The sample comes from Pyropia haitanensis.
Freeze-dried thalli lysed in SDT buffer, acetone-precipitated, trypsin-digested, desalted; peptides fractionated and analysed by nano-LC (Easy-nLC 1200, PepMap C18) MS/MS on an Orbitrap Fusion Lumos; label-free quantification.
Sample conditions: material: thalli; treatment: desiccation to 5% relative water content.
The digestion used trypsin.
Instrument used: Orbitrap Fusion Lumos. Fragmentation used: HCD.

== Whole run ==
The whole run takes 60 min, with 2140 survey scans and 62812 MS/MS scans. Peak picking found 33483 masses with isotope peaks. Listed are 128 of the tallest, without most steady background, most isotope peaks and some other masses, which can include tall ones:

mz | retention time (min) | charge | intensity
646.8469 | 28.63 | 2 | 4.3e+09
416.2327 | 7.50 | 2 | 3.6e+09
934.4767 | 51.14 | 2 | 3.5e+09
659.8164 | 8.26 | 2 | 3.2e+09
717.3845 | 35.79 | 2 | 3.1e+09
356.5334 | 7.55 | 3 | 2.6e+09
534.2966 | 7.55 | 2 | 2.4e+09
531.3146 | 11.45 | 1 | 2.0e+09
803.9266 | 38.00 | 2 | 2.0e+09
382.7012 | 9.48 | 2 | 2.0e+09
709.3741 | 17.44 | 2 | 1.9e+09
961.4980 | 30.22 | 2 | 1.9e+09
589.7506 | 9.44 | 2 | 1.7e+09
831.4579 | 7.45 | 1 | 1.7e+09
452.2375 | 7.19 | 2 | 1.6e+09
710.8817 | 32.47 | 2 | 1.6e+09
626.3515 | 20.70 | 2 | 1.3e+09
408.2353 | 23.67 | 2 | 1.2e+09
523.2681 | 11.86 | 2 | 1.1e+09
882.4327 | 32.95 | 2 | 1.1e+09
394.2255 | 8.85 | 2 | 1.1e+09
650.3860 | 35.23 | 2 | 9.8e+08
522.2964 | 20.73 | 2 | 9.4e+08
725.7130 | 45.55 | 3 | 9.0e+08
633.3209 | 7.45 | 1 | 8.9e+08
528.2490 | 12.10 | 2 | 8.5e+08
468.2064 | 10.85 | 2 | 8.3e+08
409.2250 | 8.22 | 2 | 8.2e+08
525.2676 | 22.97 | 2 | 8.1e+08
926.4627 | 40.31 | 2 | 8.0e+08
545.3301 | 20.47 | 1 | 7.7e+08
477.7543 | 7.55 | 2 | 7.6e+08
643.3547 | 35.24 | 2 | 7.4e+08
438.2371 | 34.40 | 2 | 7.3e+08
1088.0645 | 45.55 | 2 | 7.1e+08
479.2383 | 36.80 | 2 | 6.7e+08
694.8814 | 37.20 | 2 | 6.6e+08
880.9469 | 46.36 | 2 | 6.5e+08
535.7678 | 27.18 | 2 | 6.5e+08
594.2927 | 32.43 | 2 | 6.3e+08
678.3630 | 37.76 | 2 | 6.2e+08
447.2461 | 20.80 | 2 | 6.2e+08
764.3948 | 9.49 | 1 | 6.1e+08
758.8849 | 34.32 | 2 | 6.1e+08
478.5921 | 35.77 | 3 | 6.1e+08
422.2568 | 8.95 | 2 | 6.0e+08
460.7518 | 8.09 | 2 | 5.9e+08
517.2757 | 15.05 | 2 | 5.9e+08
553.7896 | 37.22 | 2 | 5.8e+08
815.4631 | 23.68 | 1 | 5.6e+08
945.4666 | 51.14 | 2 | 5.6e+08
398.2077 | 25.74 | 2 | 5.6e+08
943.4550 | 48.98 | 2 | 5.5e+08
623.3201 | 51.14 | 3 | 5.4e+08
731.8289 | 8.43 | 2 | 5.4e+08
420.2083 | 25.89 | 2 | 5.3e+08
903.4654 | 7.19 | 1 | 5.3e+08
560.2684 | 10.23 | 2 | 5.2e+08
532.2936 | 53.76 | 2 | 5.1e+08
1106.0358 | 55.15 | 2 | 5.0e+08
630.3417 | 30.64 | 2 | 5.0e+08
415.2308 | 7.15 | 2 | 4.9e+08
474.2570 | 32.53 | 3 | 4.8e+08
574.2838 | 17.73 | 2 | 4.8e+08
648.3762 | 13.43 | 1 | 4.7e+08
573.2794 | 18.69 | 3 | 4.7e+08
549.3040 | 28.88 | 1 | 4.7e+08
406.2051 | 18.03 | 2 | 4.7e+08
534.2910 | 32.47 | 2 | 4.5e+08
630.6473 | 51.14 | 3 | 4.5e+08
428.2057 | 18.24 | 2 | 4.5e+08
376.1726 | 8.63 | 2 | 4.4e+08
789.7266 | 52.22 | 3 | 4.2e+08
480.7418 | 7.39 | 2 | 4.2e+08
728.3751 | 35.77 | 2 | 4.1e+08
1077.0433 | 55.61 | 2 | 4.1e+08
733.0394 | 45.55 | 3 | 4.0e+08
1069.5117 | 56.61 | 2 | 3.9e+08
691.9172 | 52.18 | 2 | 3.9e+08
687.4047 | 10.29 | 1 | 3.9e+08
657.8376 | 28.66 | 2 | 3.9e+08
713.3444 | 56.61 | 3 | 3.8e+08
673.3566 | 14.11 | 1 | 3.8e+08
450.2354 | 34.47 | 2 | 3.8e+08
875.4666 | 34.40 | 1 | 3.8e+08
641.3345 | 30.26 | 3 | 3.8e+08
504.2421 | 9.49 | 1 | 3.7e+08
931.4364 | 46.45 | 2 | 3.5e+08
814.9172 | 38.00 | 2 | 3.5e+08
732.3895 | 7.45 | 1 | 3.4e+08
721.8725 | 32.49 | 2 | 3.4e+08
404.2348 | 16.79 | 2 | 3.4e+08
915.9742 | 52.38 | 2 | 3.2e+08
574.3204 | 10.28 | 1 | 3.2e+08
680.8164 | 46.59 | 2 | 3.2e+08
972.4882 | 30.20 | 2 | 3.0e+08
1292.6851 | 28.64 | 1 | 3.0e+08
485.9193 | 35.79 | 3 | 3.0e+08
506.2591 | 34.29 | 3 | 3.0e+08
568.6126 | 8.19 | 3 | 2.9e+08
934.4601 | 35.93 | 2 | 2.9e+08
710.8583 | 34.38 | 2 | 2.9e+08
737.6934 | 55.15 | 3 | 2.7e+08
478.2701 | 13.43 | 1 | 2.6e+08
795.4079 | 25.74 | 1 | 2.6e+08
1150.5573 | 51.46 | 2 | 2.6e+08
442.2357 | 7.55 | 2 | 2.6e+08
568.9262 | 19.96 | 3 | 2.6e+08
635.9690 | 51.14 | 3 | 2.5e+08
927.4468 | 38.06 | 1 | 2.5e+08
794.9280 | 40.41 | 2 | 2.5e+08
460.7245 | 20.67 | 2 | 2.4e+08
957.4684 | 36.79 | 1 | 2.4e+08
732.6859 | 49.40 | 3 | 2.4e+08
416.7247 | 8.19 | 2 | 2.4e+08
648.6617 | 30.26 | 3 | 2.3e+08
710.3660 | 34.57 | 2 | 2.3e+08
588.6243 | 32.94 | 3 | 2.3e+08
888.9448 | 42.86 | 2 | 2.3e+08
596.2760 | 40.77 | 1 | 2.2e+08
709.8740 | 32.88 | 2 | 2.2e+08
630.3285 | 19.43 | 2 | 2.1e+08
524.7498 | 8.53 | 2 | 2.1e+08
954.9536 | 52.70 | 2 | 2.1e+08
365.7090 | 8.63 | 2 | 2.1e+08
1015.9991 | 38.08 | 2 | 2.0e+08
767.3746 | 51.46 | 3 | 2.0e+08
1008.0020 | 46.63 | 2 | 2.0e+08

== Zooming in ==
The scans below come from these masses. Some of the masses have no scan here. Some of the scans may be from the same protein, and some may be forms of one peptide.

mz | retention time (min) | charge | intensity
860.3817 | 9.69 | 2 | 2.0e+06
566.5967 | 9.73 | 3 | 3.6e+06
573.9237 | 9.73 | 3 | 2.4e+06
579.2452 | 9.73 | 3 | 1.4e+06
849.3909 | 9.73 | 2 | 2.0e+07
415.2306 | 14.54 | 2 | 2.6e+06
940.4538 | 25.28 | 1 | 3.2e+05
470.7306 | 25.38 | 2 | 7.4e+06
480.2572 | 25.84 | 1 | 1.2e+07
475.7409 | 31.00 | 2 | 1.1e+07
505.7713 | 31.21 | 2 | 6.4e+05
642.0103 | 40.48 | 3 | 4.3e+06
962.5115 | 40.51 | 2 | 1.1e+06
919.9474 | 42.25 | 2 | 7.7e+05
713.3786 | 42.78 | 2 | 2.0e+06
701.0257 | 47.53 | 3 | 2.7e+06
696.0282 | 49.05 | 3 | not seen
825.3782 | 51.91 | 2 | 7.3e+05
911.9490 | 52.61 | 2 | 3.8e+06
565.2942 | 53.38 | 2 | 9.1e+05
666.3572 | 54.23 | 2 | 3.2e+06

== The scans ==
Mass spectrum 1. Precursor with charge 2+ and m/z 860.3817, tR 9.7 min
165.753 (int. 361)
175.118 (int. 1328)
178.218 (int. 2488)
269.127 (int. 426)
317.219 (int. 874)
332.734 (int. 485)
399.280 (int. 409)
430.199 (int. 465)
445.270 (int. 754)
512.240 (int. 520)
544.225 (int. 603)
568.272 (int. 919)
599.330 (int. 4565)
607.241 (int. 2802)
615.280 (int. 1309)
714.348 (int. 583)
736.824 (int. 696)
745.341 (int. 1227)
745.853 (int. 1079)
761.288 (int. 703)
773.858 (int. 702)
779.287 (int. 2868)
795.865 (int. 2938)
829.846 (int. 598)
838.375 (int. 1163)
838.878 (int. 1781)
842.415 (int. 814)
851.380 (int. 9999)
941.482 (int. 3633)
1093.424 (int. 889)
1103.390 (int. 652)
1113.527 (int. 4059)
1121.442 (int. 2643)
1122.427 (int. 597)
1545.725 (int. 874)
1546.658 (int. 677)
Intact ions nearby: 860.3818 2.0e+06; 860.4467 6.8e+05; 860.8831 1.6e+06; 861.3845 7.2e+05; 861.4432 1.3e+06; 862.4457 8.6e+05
Candidate: no reliable match

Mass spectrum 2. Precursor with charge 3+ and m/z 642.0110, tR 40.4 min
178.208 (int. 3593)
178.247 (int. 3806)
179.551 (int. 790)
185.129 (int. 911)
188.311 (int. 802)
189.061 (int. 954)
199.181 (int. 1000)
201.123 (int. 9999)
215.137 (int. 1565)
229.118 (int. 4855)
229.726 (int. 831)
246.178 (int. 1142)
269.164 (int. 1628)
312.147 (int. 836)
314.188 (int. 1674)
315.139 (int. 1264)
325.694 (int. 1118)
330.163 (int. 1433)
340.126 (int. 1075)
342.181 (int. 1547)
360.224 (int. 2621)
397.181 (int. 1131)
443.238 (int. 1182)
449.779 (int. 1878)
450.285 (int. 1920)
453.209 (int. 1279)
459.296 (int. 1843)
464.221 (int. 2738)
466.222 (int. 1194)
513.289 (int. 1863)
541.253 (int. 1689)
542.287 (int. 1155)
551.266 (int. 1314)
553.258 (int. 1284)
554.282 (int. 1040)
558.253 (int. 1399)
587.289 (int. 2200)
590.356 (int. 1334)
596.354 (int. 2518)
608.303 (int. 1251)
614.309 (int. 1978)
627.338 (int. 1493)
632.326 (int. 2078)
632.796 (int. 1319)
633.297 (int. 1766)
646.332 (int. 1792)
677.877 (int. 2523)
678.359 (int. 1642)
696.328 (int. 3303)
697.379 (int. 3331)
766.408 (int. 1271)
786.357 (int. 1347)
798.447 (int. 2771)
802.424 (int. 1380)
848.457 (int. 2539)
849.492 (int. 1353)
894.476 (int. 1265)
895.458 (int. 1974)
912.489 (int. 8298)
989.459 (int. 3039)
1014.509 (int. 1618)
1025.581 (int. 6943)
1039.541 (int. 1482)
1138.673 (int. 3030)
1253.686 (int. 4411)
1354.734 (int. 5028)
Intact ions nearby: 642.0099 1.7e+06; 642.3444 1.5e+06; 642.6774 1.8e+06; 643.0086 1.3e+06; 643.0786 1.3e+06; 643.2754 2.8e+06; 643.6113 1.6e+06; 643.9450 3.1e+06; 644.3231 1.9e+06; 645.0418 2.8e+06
Candidate: VEGGNLTDIINTTHVNVK
How sure: 99%
From: Glycerol-3-phosphate dehydrogenase [NAD(+)] (T1UMM2, Pyropia haitanensis)
Identified fragments: 201.123 is a2, 912.489 is y8, 1025.581 is y9, 1354.734 is y12, 229.118 is b2, 1253.686 is y11, 1138.673 is y10, 798.447 is y7, 360.224 is y3, 848.457 is y16 2+, 677.877 is y12 2+, 596.354 is y5, 895.458 is y8-NH3, 513.289 is y9 2+, 459.296 is y4, 215.137 is int LT, 627.338 is y11 2+, 786.357 is b8, 553.258 is b6-NH3, 894.476 is y8-H2O, 246.178 is y2

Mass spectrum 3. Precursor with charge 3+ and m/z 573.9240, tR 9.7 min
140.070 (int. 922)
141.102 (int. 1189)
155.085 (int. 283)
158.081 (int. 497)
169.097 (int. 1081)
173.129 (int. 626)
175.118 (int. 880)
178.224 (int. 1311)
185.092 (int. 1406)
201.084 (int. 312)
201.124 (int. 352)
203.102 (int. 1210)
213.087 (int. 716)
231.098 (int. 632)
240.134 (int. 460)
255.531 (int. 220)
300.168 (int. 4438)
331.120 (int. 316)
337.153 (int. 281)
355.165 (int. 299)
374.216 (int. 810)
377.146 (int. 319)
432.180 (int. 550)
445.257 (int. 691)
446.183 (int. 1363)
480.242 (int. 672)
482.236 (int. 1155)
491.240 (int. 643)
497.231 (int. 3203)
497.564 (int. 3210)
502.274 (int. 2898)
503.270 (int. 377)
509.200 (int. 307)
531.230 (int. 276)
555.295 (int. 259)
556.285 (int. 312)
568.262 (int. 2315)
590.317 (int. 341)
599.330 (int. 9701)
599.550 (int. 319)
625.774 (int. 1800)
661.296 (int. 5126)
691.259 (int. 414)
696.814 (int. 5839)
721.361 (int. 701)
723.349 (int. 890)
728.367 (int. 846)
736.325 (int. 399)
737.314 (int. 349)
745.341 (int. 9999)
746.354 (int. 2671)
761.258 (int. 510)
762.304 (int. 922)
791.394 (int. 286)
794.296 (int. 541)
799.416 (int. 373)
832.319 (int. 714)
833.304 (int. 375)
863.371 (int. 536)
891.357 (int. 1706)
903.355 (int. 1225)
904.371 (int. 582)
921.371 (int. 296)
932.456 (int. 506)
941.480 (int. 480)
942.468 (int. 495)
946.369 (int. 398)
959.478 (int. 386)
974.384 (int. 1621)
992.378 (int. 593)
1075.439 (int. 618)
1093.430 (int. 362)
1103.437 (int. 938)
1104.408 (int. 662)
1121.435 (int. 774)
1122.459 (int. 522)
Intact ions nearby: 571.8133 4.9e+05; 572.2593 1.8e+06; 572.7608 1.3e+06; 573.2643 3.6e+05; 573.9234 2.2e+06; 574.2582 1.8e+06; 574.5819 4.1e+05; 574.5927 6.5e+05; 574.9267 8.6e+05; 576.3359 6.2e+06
Candidate: ETPAADGDAAAEPGAAQR plus a sodium ion in place of a proton (+21.982 Da), site not determined
How sure: 90%
From: Heat shock protein 22 (HSP22, A0A096ZSN4, Pyropia haitanensis)
Identified fragments: 745.341 is y16 2+, 599.330 is y6, 696.814 is y15 2+, 661.296 is y14 2+, 300.168 is y6 2+, 497.564 is y16 3+ M+1, 497.231 is y16 3+, 502.274 is y5, 568.262 is y12 2+, 625.774 is y13 2+, 974.384 is b11-H2O, 903.355 is b10-H2O, 203.102 is a2, 141.102 is int PA-CO, 169.097 is int PA, 1103.437 is b12-H2O, 175.118 is y1, 728.367 is y7, 374.216 is y3, 1121.435 is b12, 213.087 is b2-H2O, 832.319 is b9-H2O, 445.257 is y4, 231.098 is b2, 992.378 is b11, 761.258 is b8-H2O, 941.480 is y10, 240.134 is int PAA, 736.325 is y16-H2O 2+, 799.416 is y8, 355.165 is int PAAD, 921.371 is b10, 531.230 is y11-NH3 2+

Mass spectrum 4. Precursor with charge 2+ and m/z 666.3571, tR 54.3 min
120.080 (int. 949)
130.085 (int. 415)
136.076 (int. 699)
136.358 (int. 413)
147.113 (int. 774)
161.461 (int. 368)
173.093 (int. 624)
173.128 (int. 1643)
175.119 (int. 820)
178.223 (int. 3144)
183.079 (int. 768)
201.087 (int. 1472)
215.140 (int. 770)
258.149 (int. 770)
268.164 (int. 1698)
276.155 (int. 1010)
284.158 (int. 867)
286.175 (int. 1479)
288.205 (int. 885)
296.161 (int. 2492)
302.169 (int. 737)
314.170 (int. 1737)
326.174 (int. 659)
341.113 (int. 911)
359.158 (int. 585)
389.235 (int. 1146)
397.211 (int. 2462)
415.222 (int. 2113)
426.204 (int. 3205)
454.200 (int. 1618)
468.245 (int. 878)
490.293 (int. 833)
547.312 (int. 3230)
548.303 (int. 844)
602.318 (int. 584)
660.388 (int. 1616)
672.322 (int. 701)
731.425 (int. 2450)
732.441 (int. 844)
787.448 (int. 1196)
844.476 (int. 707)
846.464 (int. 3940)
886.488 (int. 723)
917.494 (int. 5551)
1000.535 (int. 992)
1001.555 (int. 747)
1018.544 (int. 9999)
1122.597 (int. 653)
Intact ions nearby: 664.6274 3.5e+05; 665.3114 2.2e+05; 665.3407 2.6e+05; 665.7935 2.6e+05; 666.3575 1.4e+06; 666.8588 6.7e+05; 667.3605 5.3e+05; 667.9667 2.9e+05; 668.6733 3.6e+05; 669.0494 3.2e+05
Candidate: (+42.01)-ASITADALGTLEK
How sure: 99%
From: Glycerol-3-phosphate dehydrogenase [NAD(+)] (T1UMM2, Pyropia haitanensis)
Identified fragments: 1018.544 is y10, 917.494 is y9, 846.464 is y8, 547.312 is y5, 296.161 is b3-H2O, 397.211 is b4-H2O, 731.425 is y7, 415.222 is b4, 314.170 is b3, 660.388 is y6, 286.175 is a3, 201.087 is b2, 389.235 is y3, 276.155 is y2, 1000.535 is y10-H2O, 468.245 is b5-H2O, 490.293 is y4, 147.113 is y1, 215.140 is int IT, 258.149 is y2-H2O, 183.079 is b2-H2O, 302.169 is int SIT, 672.322 is b7, 173.093 is a2, 359.158 is int TADA, 130.085 is y1-NH3

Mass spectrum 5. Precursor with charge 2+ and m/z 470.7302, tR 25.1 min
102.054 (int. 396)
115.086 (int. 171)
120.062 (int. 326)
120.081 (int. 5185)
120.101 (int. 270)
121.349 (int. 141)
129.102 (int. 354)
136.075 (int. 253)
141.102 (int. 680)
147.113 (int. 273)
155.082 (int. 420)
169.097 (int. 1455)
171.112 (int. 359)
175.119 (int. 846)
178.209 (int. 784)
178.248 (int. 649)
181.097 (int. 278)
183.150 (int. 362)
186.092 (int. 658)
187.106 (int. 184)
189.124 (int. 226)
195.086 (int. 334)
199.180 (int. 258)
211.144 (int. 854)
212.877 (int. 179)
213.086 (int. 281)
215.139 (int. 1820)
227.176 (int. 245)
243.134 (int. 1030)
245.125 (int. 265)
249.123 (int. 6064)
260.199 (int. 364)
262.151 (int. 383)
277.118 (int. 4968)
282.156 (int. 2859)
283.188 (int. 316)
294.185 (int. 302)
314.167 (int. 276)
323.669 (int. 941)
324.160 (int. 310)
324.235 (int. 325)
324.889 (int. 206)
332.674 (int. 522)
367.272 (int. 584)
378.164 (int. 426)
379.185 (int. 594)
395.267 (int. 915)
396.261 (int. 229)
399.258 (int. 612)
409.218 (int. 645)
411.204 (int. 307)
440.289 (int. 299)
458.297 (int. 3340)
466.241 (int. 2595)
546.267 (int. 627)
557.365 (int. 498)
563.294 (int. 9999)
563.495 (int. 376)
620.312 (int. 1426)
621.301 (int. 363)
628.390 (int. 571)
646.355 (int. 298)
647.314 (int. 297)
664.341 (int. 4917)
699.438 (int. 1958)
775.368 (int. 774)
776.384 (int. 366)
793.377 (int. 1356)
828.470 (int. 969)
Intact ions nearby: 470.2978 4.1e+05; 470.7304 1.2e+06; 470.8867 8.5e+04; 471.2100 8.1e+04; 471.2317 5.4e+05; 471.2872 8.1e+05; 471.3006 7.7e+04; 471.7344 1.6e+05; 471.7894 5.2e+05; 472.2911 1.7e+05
Candidate: FETPGFSR
How sure: 99%
From: Heat shock protein 22 (HSP22, A0A096ZSN4, Pyropia haitanensis)
Identified fragments: 563.294 is y5, 249.123 is a2, 120.081 is imm F, 277.118 is b2, 664.341 is y6, 466.241 is y4, 793.377 is y7, 323.669 is y6-H2O 2+, 175.119 is y1, 775.368 is y7-H2O, 409.218 is y3, 546.267 is y5-NH3, 332.674 is y6 2+, 378.164 is b3, 155.082 is int PG, 102.054 is imm E, 262.151 is y2, 324.160 is y6-NH3 2+, 647.314 is y6-NH3, 245.125 is y2-NH3

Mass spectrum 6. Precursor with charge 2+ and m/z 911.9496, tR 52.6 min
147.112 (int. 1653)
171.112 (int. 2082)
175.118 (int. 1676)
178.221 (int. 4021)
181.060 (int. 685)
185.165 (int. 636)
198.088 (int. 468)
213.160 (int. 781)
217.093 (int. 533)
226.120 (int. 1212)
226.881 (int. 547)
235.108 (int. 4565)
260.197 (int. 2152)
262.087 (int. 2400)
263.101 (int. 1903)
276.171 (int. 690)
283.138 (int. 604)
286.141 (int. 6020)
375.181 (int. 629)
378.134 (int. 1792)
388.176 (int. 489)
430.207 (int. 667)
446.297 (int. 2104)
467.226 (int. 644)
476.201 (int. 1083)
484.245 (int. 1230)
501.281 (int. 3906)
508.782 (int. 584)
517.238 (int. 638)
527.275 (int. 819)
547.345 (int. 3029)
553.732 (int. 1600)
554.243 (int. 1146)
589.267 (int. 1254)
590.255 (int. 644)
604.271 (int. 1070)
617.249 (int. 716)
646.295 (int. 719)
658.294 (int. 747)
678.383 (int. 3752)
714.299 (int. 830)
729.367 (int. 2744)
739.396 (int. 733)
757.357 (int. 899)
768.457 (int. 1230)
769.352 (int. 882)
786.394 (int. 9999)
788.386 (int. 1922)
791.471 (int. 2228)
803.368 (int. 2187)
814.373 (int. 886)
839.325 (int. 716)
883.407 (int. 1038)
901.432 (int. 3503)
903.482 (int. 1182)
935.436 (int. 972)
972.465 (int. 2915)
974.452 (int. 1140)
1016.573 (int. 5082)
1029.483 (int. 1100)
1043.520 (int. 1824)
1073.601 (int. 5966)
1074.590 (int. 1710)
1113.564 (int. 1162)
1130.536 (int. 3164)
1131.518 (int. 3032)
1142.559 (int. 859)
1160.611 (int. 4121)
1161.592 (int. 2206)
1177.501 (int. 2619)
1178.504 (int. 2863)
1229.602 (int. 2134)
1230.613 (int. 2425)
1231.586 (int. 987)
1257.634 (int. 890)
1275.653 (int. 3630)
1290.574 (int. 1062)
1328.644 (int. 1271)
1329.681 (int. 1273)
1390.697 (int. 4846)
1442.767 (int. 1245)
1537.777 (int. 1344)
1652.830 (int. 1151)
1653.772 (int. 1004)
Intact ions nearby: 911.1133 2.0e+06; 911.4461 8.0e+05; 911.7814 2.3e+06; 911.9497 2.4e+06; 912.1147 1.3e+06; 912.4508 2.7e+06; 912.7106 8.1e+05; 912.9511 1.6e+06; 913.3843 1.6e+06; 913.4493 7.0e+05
Candidate: GIDFDDSGPQLMTSVIK
How sure: 99%
From: Glycerol-3-phosphate dehydrogenase [NAD(+)] (T1UMM2, Pyropia haitanensis)
Identified fragments: 286.141 is b3, 1073.601 is y10, 1016.573 is y9, 1390.697 is y13, 678.383 is y6, 1275.653 is y12, 547.345 is y5, 791.471 is y7, 260.197 is y2, 446.297 is y4, 171.112 is b2, 147.112 is y1, 1537.777 is y14, 1257.634 is y12-H2O, 283.138 is int GPQ

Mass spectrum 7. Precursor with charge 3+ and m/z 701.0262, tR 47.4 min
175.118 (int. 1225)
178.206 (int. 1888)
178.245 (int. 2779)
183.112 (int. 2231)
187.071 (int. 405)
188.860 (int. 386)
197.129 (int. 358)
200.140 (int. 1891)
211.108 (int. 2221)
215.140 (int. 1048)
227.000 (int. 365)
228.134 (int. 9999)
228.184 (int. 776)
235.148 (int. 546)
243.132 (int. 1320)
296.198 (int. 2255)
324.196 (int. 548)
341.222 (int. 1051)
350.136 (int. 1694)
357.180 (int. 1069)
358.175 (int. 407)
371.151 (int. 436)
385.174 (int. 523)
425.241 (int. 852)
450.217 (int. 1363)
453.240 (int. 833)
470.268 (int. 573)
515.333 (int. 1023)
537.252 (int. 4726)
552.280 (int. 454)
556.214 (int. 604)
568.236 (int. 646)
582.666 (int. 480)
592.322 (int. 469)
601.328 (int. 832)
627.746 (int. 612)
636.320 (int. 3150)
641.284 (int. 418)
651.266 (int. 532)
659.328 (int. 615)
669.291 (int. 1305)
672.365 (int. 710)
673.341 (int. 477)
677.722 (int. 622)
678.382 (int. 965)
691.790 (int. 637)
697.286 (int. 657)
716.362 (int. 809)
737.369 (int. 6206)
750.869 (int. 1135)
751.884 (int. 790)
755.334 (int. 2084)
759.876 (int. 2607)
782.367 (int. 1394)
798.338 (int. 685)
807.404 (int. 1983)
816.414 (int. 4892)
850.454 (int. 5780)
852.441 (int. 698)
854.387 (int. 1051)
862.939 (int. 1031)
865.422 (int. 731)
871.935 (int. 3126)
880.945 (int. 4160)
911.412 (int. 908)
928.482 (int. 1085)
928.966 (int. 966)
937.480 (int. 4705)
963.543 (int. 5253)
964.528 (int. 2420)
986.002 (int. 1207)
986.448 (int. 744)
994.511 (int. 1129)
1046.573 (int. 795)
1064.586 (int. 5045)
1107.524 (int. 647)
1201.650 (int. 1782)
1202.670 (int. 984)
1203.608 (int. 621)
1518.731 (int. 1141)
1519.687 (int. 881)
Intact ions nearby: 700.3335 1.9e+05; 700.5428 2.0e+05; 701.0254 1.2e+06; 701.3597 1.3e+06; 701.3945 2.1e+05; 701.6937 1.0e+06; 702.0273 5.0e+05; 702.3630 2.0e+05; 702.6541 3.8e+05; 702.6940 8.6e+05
Candidate: LNIELSDDHTLLTVSGAM(+15.99)R
How sure: 99%
From: Heat shock protein 22 (HSP22, A0A096ZSN4, Pyropia haitanensis)
Identified fragments: 228.134 is b2, 737.369 is y7, 850.454 is y8, 963.543 is y9, 1064.586 is y10, 816.414 is y15 2+, 537.252 is y5, 937.480 is y17 2+, 880.945 is y16 2+, 636.320 is y6, 871.935 is y16-H2O 2+, 759.876 is y14 2+, 211.108 is b2-NH3, 807.404 is y15-H2O 2+, 200.140 is a2, 1201.650 is y11, 450.217 is y4, 175.118 is y1, 986.002 is y18-NH3 2+, 1518.731 is y14, 750.869 is y14-H2O 2+, 994.511 is y18 2+, 928.482 is y17-H2O 2+, 357.180 is int NIE, 341.222 is b3, 215.140 is int TL, 928.966 is y17-NH3 2+, 453.240 is b4-NH3, 601.328 is y11 2+, 716.362 is y13 2+, 1046.573 is y10-H2O, 470.268 is b4, 324.196 is b3-NH3, 592.322 is y11-H2O 2+, 197.129 is int TL-H2O

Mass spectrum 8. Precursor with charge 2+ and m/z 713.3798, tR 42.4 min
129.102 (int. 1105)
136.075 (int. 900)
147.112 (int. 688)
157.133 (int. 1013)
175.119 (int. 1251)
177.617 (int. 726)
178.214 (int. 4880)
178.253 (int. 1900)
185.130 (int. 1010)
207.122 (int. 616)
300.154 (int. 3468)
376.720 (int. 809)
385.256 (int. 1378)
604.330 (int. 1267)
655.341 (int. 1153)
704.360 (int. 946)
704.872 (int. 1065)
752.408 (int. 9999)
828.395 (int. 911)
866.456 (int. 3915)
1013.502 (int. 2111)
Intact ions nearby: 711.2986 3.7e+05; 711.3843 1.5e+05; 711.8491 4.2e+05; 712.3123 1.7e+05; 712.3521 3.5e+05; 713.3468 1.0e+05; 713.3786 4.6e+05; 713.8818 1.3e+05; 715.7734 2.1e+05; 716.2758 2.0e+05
Candidate: ALDLFNPPSAPQR
How sure: 99%
From: Heat shock protein 22 (HSP22, A0A096ZSN4, Pyropia haitanensis)
Identified fragments: 752.408 is y7, 866.456 is y8, 300.154 is b3, 1013.502 is y9, 175.119 is y1, 655.341 is y6, 704.872 is precursor-NH3 2+, 157.133 is a2, 185.130 is b2, 704.360 is precursor-H2O 2+

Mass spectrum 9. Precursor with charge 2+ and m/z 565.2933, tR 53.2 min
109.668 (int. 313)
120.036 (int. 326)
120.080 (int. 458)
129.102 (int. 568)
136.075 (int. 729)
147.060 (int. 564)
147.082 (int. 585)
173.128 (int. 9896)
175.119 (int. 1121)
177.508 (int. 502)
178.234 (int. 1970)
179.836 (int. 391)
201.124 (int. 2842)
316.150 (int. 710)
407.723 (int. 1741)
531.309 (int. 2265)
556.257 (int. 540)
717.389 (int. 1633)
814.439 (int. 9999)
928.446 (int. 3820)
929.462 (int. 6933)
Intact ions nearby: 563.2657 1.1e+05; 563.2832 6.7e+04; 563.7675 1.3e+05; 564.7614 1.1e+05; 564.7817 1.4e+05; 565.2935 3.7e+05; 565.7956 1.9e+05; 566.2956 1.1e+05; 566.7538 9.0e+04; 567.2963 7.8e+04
Candidate: TVDPWGLWR
How sure: 99%
From: Heat shock protein 22 (HSP22, A0A096ZSN4, Pyropia haitanensis)
Identified fragments: 814.439 is y6, 173.128 is a2, 929.462 is y7, 201.124 is b2, 531.309 is y4, 407.723 is y6 2+, 717.389 is y5, 175.119 is y1, 316.150 is b3

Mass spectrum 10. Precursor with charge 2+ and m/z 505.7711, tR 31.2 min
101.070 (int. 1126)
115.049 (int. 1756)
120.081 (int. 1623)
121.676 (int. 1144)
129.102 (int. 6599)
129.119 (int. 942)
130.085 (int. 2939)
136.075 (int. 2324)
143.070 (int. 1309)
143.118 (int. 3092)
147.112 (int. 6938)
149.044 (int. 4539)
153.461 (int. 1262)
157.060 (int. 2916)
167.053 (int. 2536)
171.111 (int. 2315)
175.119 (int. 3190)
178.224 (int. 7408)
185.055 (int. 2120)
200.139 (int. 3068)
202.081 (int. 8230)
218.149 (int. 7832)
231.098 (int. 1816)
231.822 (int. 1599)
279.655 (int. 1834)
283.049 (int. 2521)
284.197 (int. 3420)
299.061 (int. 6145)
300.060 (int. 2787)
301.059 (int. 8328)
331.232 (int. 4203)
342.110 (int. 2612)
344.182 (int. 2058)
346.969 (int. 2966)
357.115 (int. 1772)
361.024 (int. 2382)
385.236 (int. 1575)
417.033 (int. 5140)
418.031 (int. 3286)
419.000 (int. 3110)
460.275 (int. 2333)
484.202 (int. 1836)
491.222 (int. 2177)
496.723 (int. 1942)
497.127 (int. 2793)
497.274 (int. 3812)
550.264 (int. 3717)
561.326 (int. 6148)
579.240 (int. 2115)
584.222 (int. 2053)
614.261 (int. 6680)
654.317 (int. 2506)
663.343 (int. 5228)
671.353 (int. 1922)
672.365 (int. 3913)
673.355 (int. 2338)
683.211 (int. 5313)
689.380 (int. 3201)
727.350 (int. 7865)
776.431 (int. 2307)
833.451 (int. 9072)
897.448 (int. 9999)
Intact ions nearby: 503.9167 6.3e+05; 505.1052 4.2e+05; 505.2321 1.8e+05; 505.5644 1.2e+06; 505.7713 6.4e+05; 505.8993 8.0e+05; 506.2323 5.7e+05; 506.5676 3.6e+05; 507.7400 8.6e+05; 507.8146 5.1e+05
Candidate: IGLIEM(+15.99)YR
How sure: 99%
From: Glycerol-3-phosphate dehydrogenase [NAD(+)] (T1UMM2, Pyropia haitanensis)
Identified fragments: 897.448 is y7, 833.451 is y7-CH4SO, 727.350 is y5, 614.261 is y4, 663.343 is y5-CH4SO, 550.264 is y4-CH4SO, 284.197 is b3, 175.119 is y1, 143.118 is a2, 673.355 is b6, 136.075 is imm Y, 171.111 is b2, 776.431 is y6-CH4SO

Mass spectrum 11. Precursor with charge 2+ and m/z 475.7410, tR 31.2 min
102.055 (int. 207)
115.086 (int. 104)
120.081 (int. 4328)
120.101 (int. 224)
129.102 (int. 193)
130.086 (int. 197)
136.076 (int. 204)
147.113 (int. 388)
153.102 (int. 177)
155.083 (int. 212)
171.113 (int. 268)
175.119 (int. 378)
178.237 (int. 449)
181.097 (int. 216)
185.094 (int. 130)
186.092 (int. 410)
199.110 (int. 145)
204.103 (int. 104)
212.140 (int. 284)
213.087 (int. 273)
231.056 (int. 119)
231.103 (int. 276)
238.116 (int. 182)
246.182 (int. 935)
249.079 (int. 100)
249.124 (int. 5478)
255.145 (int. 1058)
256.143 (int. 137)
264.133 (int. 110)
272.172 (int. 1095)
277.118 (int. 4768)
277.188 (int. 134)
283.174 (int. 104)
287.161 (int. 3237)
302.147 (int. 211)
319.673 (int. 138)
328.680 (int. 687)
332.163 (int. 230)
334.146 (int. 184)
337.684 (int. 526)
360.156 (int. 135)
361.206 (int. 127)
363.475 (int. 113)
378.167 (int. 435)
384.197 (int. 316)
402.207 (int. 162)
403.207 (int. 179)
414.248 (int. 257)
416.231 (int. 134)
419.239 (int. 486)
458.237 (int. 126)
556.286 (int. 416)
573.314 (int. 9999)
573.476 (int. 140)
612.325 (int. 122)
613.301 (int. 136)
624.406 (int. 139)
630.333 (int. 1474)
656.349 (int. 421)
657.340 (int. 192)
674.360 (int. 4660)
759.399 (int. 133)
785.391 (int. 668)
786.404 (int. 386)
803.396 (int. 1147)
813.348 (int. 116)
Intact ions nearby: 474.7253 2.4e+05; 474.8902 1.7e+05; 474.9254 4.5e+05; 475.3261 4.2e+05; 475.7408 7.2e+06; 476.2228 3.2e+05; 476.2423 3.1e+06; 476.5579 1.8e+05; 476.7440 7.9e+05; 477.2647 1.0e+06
Candidate: FETPGFPR
How sure: 99%
From: a variant or close relative of Heat shock protein 22 (HSP22, A0A096ZSN4, Pyropia haitanensis)
Identified fragments: 573.314 is y5, 249.124 is a2, 277.118 is b2, 674.360 is y6, 120.081 is imm F, 287.161 is y5 2+, 803.396 is y7, 272.172 is y2, 255.145 is y2-NH3, 328.680 is y6-H2O 2+, 785.391 is y7-H2O, 337.684 is y6 2+, 419.239 is y3, 378.167 is b3, 656.349 is y6-H2O, 556.286 is y5-NH3, 175.119 is y1, 155.083 is int PG, 302.147 is int PGF, 102.055 is imm E, 657.340 is y6-NH3, 402.207 is y7 2+, 360.156 is b3-H2O

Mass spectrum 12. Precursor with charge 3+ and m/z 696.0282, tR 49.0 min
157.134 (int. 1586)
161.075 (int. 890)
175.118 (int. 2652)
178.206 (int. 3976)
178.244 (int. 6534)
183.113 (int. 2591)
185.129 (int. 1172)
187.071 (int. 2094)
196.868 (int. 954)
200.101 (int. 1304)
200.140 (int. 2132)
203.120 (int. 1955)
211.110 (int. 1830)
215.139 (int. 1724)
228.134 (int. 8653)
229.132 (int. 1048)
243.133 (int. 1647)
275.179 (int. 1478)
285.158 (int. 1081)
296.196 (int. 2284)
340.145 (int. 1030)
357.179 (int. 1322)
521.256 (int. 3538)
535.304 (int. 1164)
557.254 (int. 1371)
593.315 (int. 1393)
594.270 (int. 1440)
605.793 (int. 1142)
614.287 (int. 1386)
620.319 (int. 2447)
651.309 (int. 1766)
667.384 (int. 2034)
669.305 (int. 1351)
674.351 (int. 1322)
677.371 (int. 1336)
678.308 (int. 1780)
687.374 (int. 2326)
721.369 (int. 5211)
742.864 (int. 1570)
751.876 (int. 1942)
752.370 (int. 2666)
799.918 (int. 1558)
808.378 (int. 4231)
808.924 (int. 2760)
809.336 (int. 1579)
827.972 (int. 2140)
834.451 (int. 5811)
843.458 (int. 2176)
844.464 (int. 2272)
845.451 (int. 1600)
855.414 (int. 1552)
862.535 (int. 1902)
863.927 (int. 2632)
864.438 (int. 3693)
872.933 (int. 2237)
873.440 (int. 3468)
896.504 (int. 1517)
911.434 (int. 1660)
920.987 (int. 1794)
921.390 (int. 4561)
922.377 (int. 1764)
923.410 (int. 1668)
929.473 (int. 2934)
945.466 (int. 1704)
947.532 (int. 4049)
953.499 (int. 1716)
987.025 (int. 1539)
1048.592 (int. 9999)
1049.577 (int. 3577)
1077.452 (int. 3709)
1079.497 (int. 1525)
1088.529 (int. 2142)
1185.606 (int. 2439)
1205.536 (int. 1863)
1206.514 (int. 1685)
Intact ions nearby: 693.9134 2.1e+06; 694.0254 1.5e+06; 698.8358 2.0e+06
Candidate: LNIELSDDHTLLTVSGAMR via the M+1 peak
How sure: 99%
From: Heat shock protein 22 (HSP22, A0A096ZSN4, Pyropia haitanensis)
Identified fragments: 1048.592 is y10, 228.134 is b2, 834.451 is y8, 721.369 is y7, 947.532 is y9, 521.256 is y5, 873.440 is y16 2+ M+1, 929.473 is y17 2+, 175.118 is y1, 863.927 is y16-H2O 2+, 620.319 is y6, 872.933 is y16 2+, 200.140 is a2, 751.876 is y14 2+, 211.110 is b2-NH3, 742.864 is y14-H2O 2+, 593.315 is y11 2+, 357.179 is int NIE, 674.351 is b12-NH3 2+

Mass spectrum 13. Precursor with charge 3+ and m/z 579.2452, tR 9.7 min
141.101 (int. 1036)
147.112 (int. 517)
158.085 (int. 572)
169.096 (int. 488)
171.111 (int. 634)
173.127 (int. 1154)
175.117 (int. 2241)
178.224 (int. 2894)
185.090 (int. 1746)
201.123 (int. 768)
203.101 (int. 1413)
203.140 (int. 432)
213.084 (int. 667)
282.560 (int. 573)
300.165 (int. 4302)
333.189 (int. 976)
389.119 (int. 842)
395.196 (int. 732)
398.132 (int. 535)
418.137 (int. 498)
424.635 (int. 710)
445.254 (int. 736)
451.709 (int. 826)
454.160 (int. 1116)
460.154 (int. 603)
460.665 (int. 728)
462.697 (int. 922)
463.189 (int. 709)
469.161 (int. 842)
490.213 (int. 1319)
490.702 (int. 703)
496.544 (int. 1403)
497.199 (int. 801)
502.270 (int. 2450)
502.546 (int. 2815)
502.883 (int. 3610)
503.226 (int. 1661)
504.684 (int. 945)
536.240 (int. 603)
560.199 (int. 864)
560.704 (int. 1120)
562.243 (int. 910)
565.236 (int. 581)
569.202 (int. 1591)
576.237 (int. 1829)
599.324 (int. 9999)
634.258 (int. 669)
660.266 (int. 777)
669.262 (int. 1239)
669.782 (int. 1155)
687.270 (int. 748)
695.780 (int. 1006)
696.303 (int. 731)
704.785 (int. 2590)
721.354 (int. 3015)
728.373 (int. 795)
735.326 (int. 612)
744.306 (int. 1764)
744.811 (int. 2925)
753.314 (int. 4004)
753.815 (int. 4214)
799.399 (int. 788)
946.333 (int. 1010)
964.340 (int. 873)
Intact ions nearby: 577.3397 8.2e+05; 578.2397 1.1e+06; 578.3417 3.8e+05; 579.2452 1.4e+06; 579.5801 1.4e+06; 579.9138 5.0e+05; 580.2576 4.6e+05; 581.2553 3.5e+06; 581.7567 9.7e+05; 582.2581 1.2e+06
Against scan 3, this peptide measures about 15.96 Da heavier. The peaks in common include that scan's y1, y4, y5, y6, y6 2+, y7 and y8. Shifted by that mass, divided by the ion's charge: that scan's y12 2+ to 576.237, y14 2+ to 669.262, y15 2+ to 704.785, y16 2+ to 753.314, y16 3+ to 502.546.
Candidate: ETPAADGDAAAEPGAAQR, carrying a calcium ion in place of two protons (+37.947 Da) at an undetermined site
How sure: 90%
From: Heat shock protein 22 (HSP22, A0A096ZSN4, Pyropia haitanensis)
Identified fragments: 599.324 is y6, 300.165 is y6 2+, 753.815 is y16 2+ M+1, 753.314 is y16 2+, 502.883 is y16 3+ M+1, 744.811 is y16-NH3 2+, 502.546 is y16 3+, 704.785 is y15 2+, 502.270 is y5, 175.117 is y1, 576.237 is y12 2+, 744.306 is y16-H2O 2+, 203.101 is a2, 669.262 is y14 2+, 141.101 is int PA-CO, 695.780 is y15-H2O 2+, 728.373 is y7, 799.399 is y8, 660.266 is y14-H2O 2+, 445.254 is y4, 213.084 is b2-H2O, 169.096 is int PA

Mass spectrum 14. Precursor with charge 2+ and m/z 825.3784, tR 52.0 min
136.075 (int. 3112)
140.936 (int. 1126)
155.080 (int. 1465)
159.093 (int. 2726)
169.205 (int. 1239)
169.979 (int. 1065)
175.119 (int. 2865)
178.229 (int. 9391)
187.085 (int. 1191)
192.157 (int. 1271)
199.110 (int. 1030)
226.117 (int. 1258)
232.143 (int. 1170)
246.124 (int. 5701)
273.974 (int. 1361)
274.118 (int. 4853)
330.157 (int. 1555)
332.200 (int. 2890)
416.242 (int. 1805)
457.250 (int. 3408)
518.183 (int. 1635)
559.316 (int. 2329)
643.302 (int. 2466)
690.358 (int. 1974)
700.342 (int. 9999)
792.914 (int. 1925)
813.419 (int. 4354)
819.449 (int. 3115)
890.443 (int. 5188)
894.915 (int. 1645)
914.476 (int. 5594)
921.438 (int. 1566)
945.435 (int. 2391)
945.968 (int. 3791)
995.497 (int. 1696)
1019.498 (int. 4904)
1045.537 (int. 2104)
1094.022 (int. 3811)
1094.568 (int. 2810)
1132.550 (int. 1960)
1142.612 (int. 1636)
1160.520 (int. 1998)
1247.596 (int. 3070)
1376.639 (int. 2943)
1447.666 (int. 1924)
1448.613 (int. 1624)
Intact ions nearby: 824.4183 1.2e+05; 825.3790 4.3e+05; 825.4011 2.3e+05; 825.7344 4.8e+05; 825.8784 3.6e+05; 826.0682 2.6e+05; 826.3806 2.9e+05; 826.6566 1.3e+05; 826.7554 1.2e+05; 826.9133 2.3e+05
Candidate: SWEDLEAEMLNGQK
How sure: 99%
From: Glycerol-3-phosphate dehydrogenase [NAD(+)] (T1UMM2, Pyropia haitanensis)
Identified fragments: 246.124 is a2, 890.443 is y8, 1019.498 is y9, 274.118 is b2, 1247.596 is y11, 1376.639 is y12, 159.093 is imm W, 559.316 is y5, 690.358 is y6, 1132.550 is y10, 518.183 is b4

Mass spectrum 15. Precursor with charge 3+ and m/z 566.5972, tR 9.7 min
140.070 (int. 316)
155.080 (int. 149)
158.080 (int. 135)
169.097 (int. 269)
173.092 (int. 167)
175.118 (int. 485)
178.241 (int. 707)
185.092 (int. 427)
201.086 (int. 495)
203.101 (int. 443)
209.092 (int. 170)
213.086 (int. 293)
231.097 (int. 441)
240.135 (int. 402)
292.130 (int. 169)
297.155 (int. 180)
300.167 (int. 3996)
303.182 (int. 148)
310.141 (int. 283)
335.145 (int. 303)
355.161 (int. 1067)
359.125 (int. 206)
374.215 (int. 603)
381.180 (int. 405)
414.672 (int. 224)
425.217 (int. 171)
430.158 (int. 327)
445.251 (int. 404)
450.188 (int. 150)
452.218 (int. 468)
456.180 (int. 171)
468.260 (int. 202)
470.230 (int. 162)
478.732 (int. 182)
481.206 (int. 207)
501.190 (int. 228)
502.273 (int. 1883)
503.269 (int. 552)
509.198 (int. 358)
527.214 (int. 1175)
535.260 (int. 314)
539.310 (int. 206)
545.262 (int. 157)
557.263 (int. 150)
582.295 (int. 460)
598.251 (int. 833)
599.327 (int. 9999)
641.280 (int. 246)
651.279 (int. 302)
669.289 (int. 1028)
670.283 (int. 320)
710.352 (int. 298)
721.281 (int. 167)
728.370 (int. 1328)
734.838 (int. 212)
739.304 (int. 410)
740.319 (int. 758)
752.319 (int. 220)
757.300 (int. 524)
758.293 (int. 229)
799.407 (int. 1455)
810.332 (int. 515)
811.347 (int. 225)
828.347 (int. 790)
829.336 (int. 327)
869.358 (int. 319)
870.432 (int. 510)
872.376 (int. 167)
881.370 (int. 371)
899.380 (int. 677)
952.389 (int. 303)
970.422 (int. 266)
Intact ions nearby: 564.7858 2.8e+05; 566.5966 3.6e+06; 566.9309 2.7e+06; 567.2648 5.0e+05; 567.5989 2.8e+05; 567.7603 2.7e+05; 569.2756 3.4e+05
Relative to scan 3, this peptide measures about 21.98 Da lighter. Shared peaks include scan 3's y1, y3, y4, y5, y6, y6 2+, y7 and y8. Shifted by that mass, divided by the ion's charge: that scan's b10 to 899.380, y12 2+ to 557.263.
Candidate: ETPAADGDAAAEPGAAQR
How sure: 99%
From: Heat shock protein 22 (HSP22, A0A096ZSN4, Pyropia haitanensis)
Identified fragments: 599.327 is y6, 300.167 is y6 2+, 502.273 is y5, 799.407 is y8, 728.370 is y7, 527.214 is int PAADGD, 355.161 is int PAAD, 828.347 is b9, 899.380 is b10, 374.215 is y3, 757.300 is b8, 810.332 is b9-H2O, 870.432 is y9, 201.086 is int AE, 175.118 is y1, 452.218 is b5-H2O, 582.295 is y6-NH3, 203.101 is a2, 231.097 is b2, 381.180 is b4-H2O, 445.251 is y4, 240.135 is int PAA, 881.370 is b10-H2O, 952.389 is b11-H2O, 710.352 is y7-H2O, 213.086 is b2-H2O, 310.141 is b3-H2O, 169.097 is int PA, 970.422 is b11, 297.155 is int PGAA, 425.217 is int PGAAQ, 173.092 is int AE-CO, 470.230 is b5, 557.263 is y12 2+, 155.080 is int PG, 303.182 is y2

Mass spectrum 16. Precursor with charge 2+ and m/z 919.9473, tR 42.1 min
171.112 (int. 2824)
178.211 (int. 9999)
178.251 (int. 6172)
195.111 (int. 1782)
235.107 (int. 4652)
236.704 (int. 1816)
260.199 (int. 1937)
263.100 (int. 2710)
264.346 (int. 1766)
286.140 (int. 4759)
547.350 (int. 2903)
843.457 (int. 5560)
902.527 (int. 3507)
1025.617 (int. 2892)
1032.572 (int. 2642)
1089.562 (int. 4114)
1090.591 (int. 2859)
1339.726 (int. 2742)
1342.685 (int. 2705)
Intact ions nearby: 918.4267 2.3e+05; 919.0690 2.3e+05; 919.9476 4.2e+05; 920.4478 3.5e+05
Compared with scan 6, the neutral mass is about 16.00 Da heavier. Shared peaks include scan 6's b2, b3, y2 and y5. Shifted by that mass: scan 6's y9 to 1032.572.
Candidate: GIDFDDSGPQLM(+15.99)TSVIK
How sure: 90%
From: Glycerol-3-phosphate dehydrogenase [NAD(+)] (T1UMM2, Pyropia haitanensis)
Identified fragments: 286.140 is b3, 547.350 is y5, 171.112 is b2, 1342.685 is y13-CH4SO, 1032.572 is y9, 260.199 is y2

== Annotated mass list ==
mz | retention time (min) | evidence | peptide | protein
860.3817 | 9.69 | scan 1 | not assigned | -
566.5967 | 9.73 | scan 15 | ETPAADGDAAAEPGAAQR | HSP22
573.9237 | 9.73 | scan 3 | ETPAADGDAAAEPGAAQR, carrying a sodium ion in place of a proton (+21.982 Da) at an undetermined site | HSP22
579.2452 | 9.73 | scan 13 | ETPAADGDAAAEPGAAQR and a calcium ion in place of two protons (+37.947 Da), position not fixed by the fragments | HSP22
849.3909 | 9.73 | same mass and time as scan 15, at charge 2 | ETPAADGDAAAEPGAAQR | HSP22
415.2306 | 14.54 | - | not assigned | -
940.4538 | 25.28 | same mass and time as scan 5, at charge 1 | FETPGFSR | HSP22
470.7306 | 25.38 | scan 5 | FETPGFSR | HSP22
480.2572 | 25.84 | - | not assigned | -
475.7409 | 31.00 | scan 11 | FETPGFPR | a variant or close relative of HSP22
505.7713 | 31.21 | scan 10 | IGLIEM(+15.99)YR | Glycerol-3-phosphate dehydrogenase [NAD(+)] (T1UMM2)
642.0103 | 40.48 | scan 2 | VEGGNLTDIINTTHVNVK | Glycerol-3-phosphate dehydrogenase [NAD(+)] (T1UMM2)
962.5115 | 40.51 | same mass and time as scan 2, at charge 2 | VEGGNLTDIINTTHVNVK | Glycerol-3-phosphate dehydrogenase [NAD(+)] (T1UMM2)
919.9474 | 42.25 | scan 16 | GIDFDDSGPQLM(+15.99)TSVIK | Glycerol-3-phosphate dehydrogenase [NAD(+)] (T1UMM2)
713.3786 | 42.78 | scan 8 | ALDLFNPPSAPQR | HSP22
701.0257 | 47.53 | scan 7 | LNIELSDDHTLLTVSGAM(+15.99)R | HSP22
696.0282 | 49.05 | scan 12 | LNIELSDDHTLLTVSGAMR via the M+1 peak | HSP22
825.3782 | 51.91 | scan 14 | SWEDLEAEMLNGQK | Glycerol-3-phosphate dehydrogenase [NAD(+)] (T1UMM2)
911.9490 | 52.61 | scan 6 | GIDFDDSGPQLMTSVIK | Glycerol-3-phosphate dehydrogenase [NAD(+)] (T1UMM2)
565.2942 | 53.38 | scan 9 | TVDPWGLWR | HSP22
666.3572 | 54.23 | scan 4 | (+42.01)-ASITADALGTLEK | Glycerol-3-phosphate dehydrogenase [NAD(+)] (T1UMM2)

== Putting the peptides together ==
- Scans 2, 4, 6, 10, 14 and 16: 5 peptides of Glycerol-3-phosphate dehydrogenase [NAD(+)] (T1UMM2, Pyropia haitanensis). These scans cover residues 2-14, 64-81, 140-156, 249-256 and 308-321 of its 386 residues.
- Scans 3, 5, 7, 8, 9, 11, 12, 13 and 15: 6 peptides of Heat shock protein 22 (HSP22, A0A096ZSN4, Pyropia haitanensis) or of its close relatives.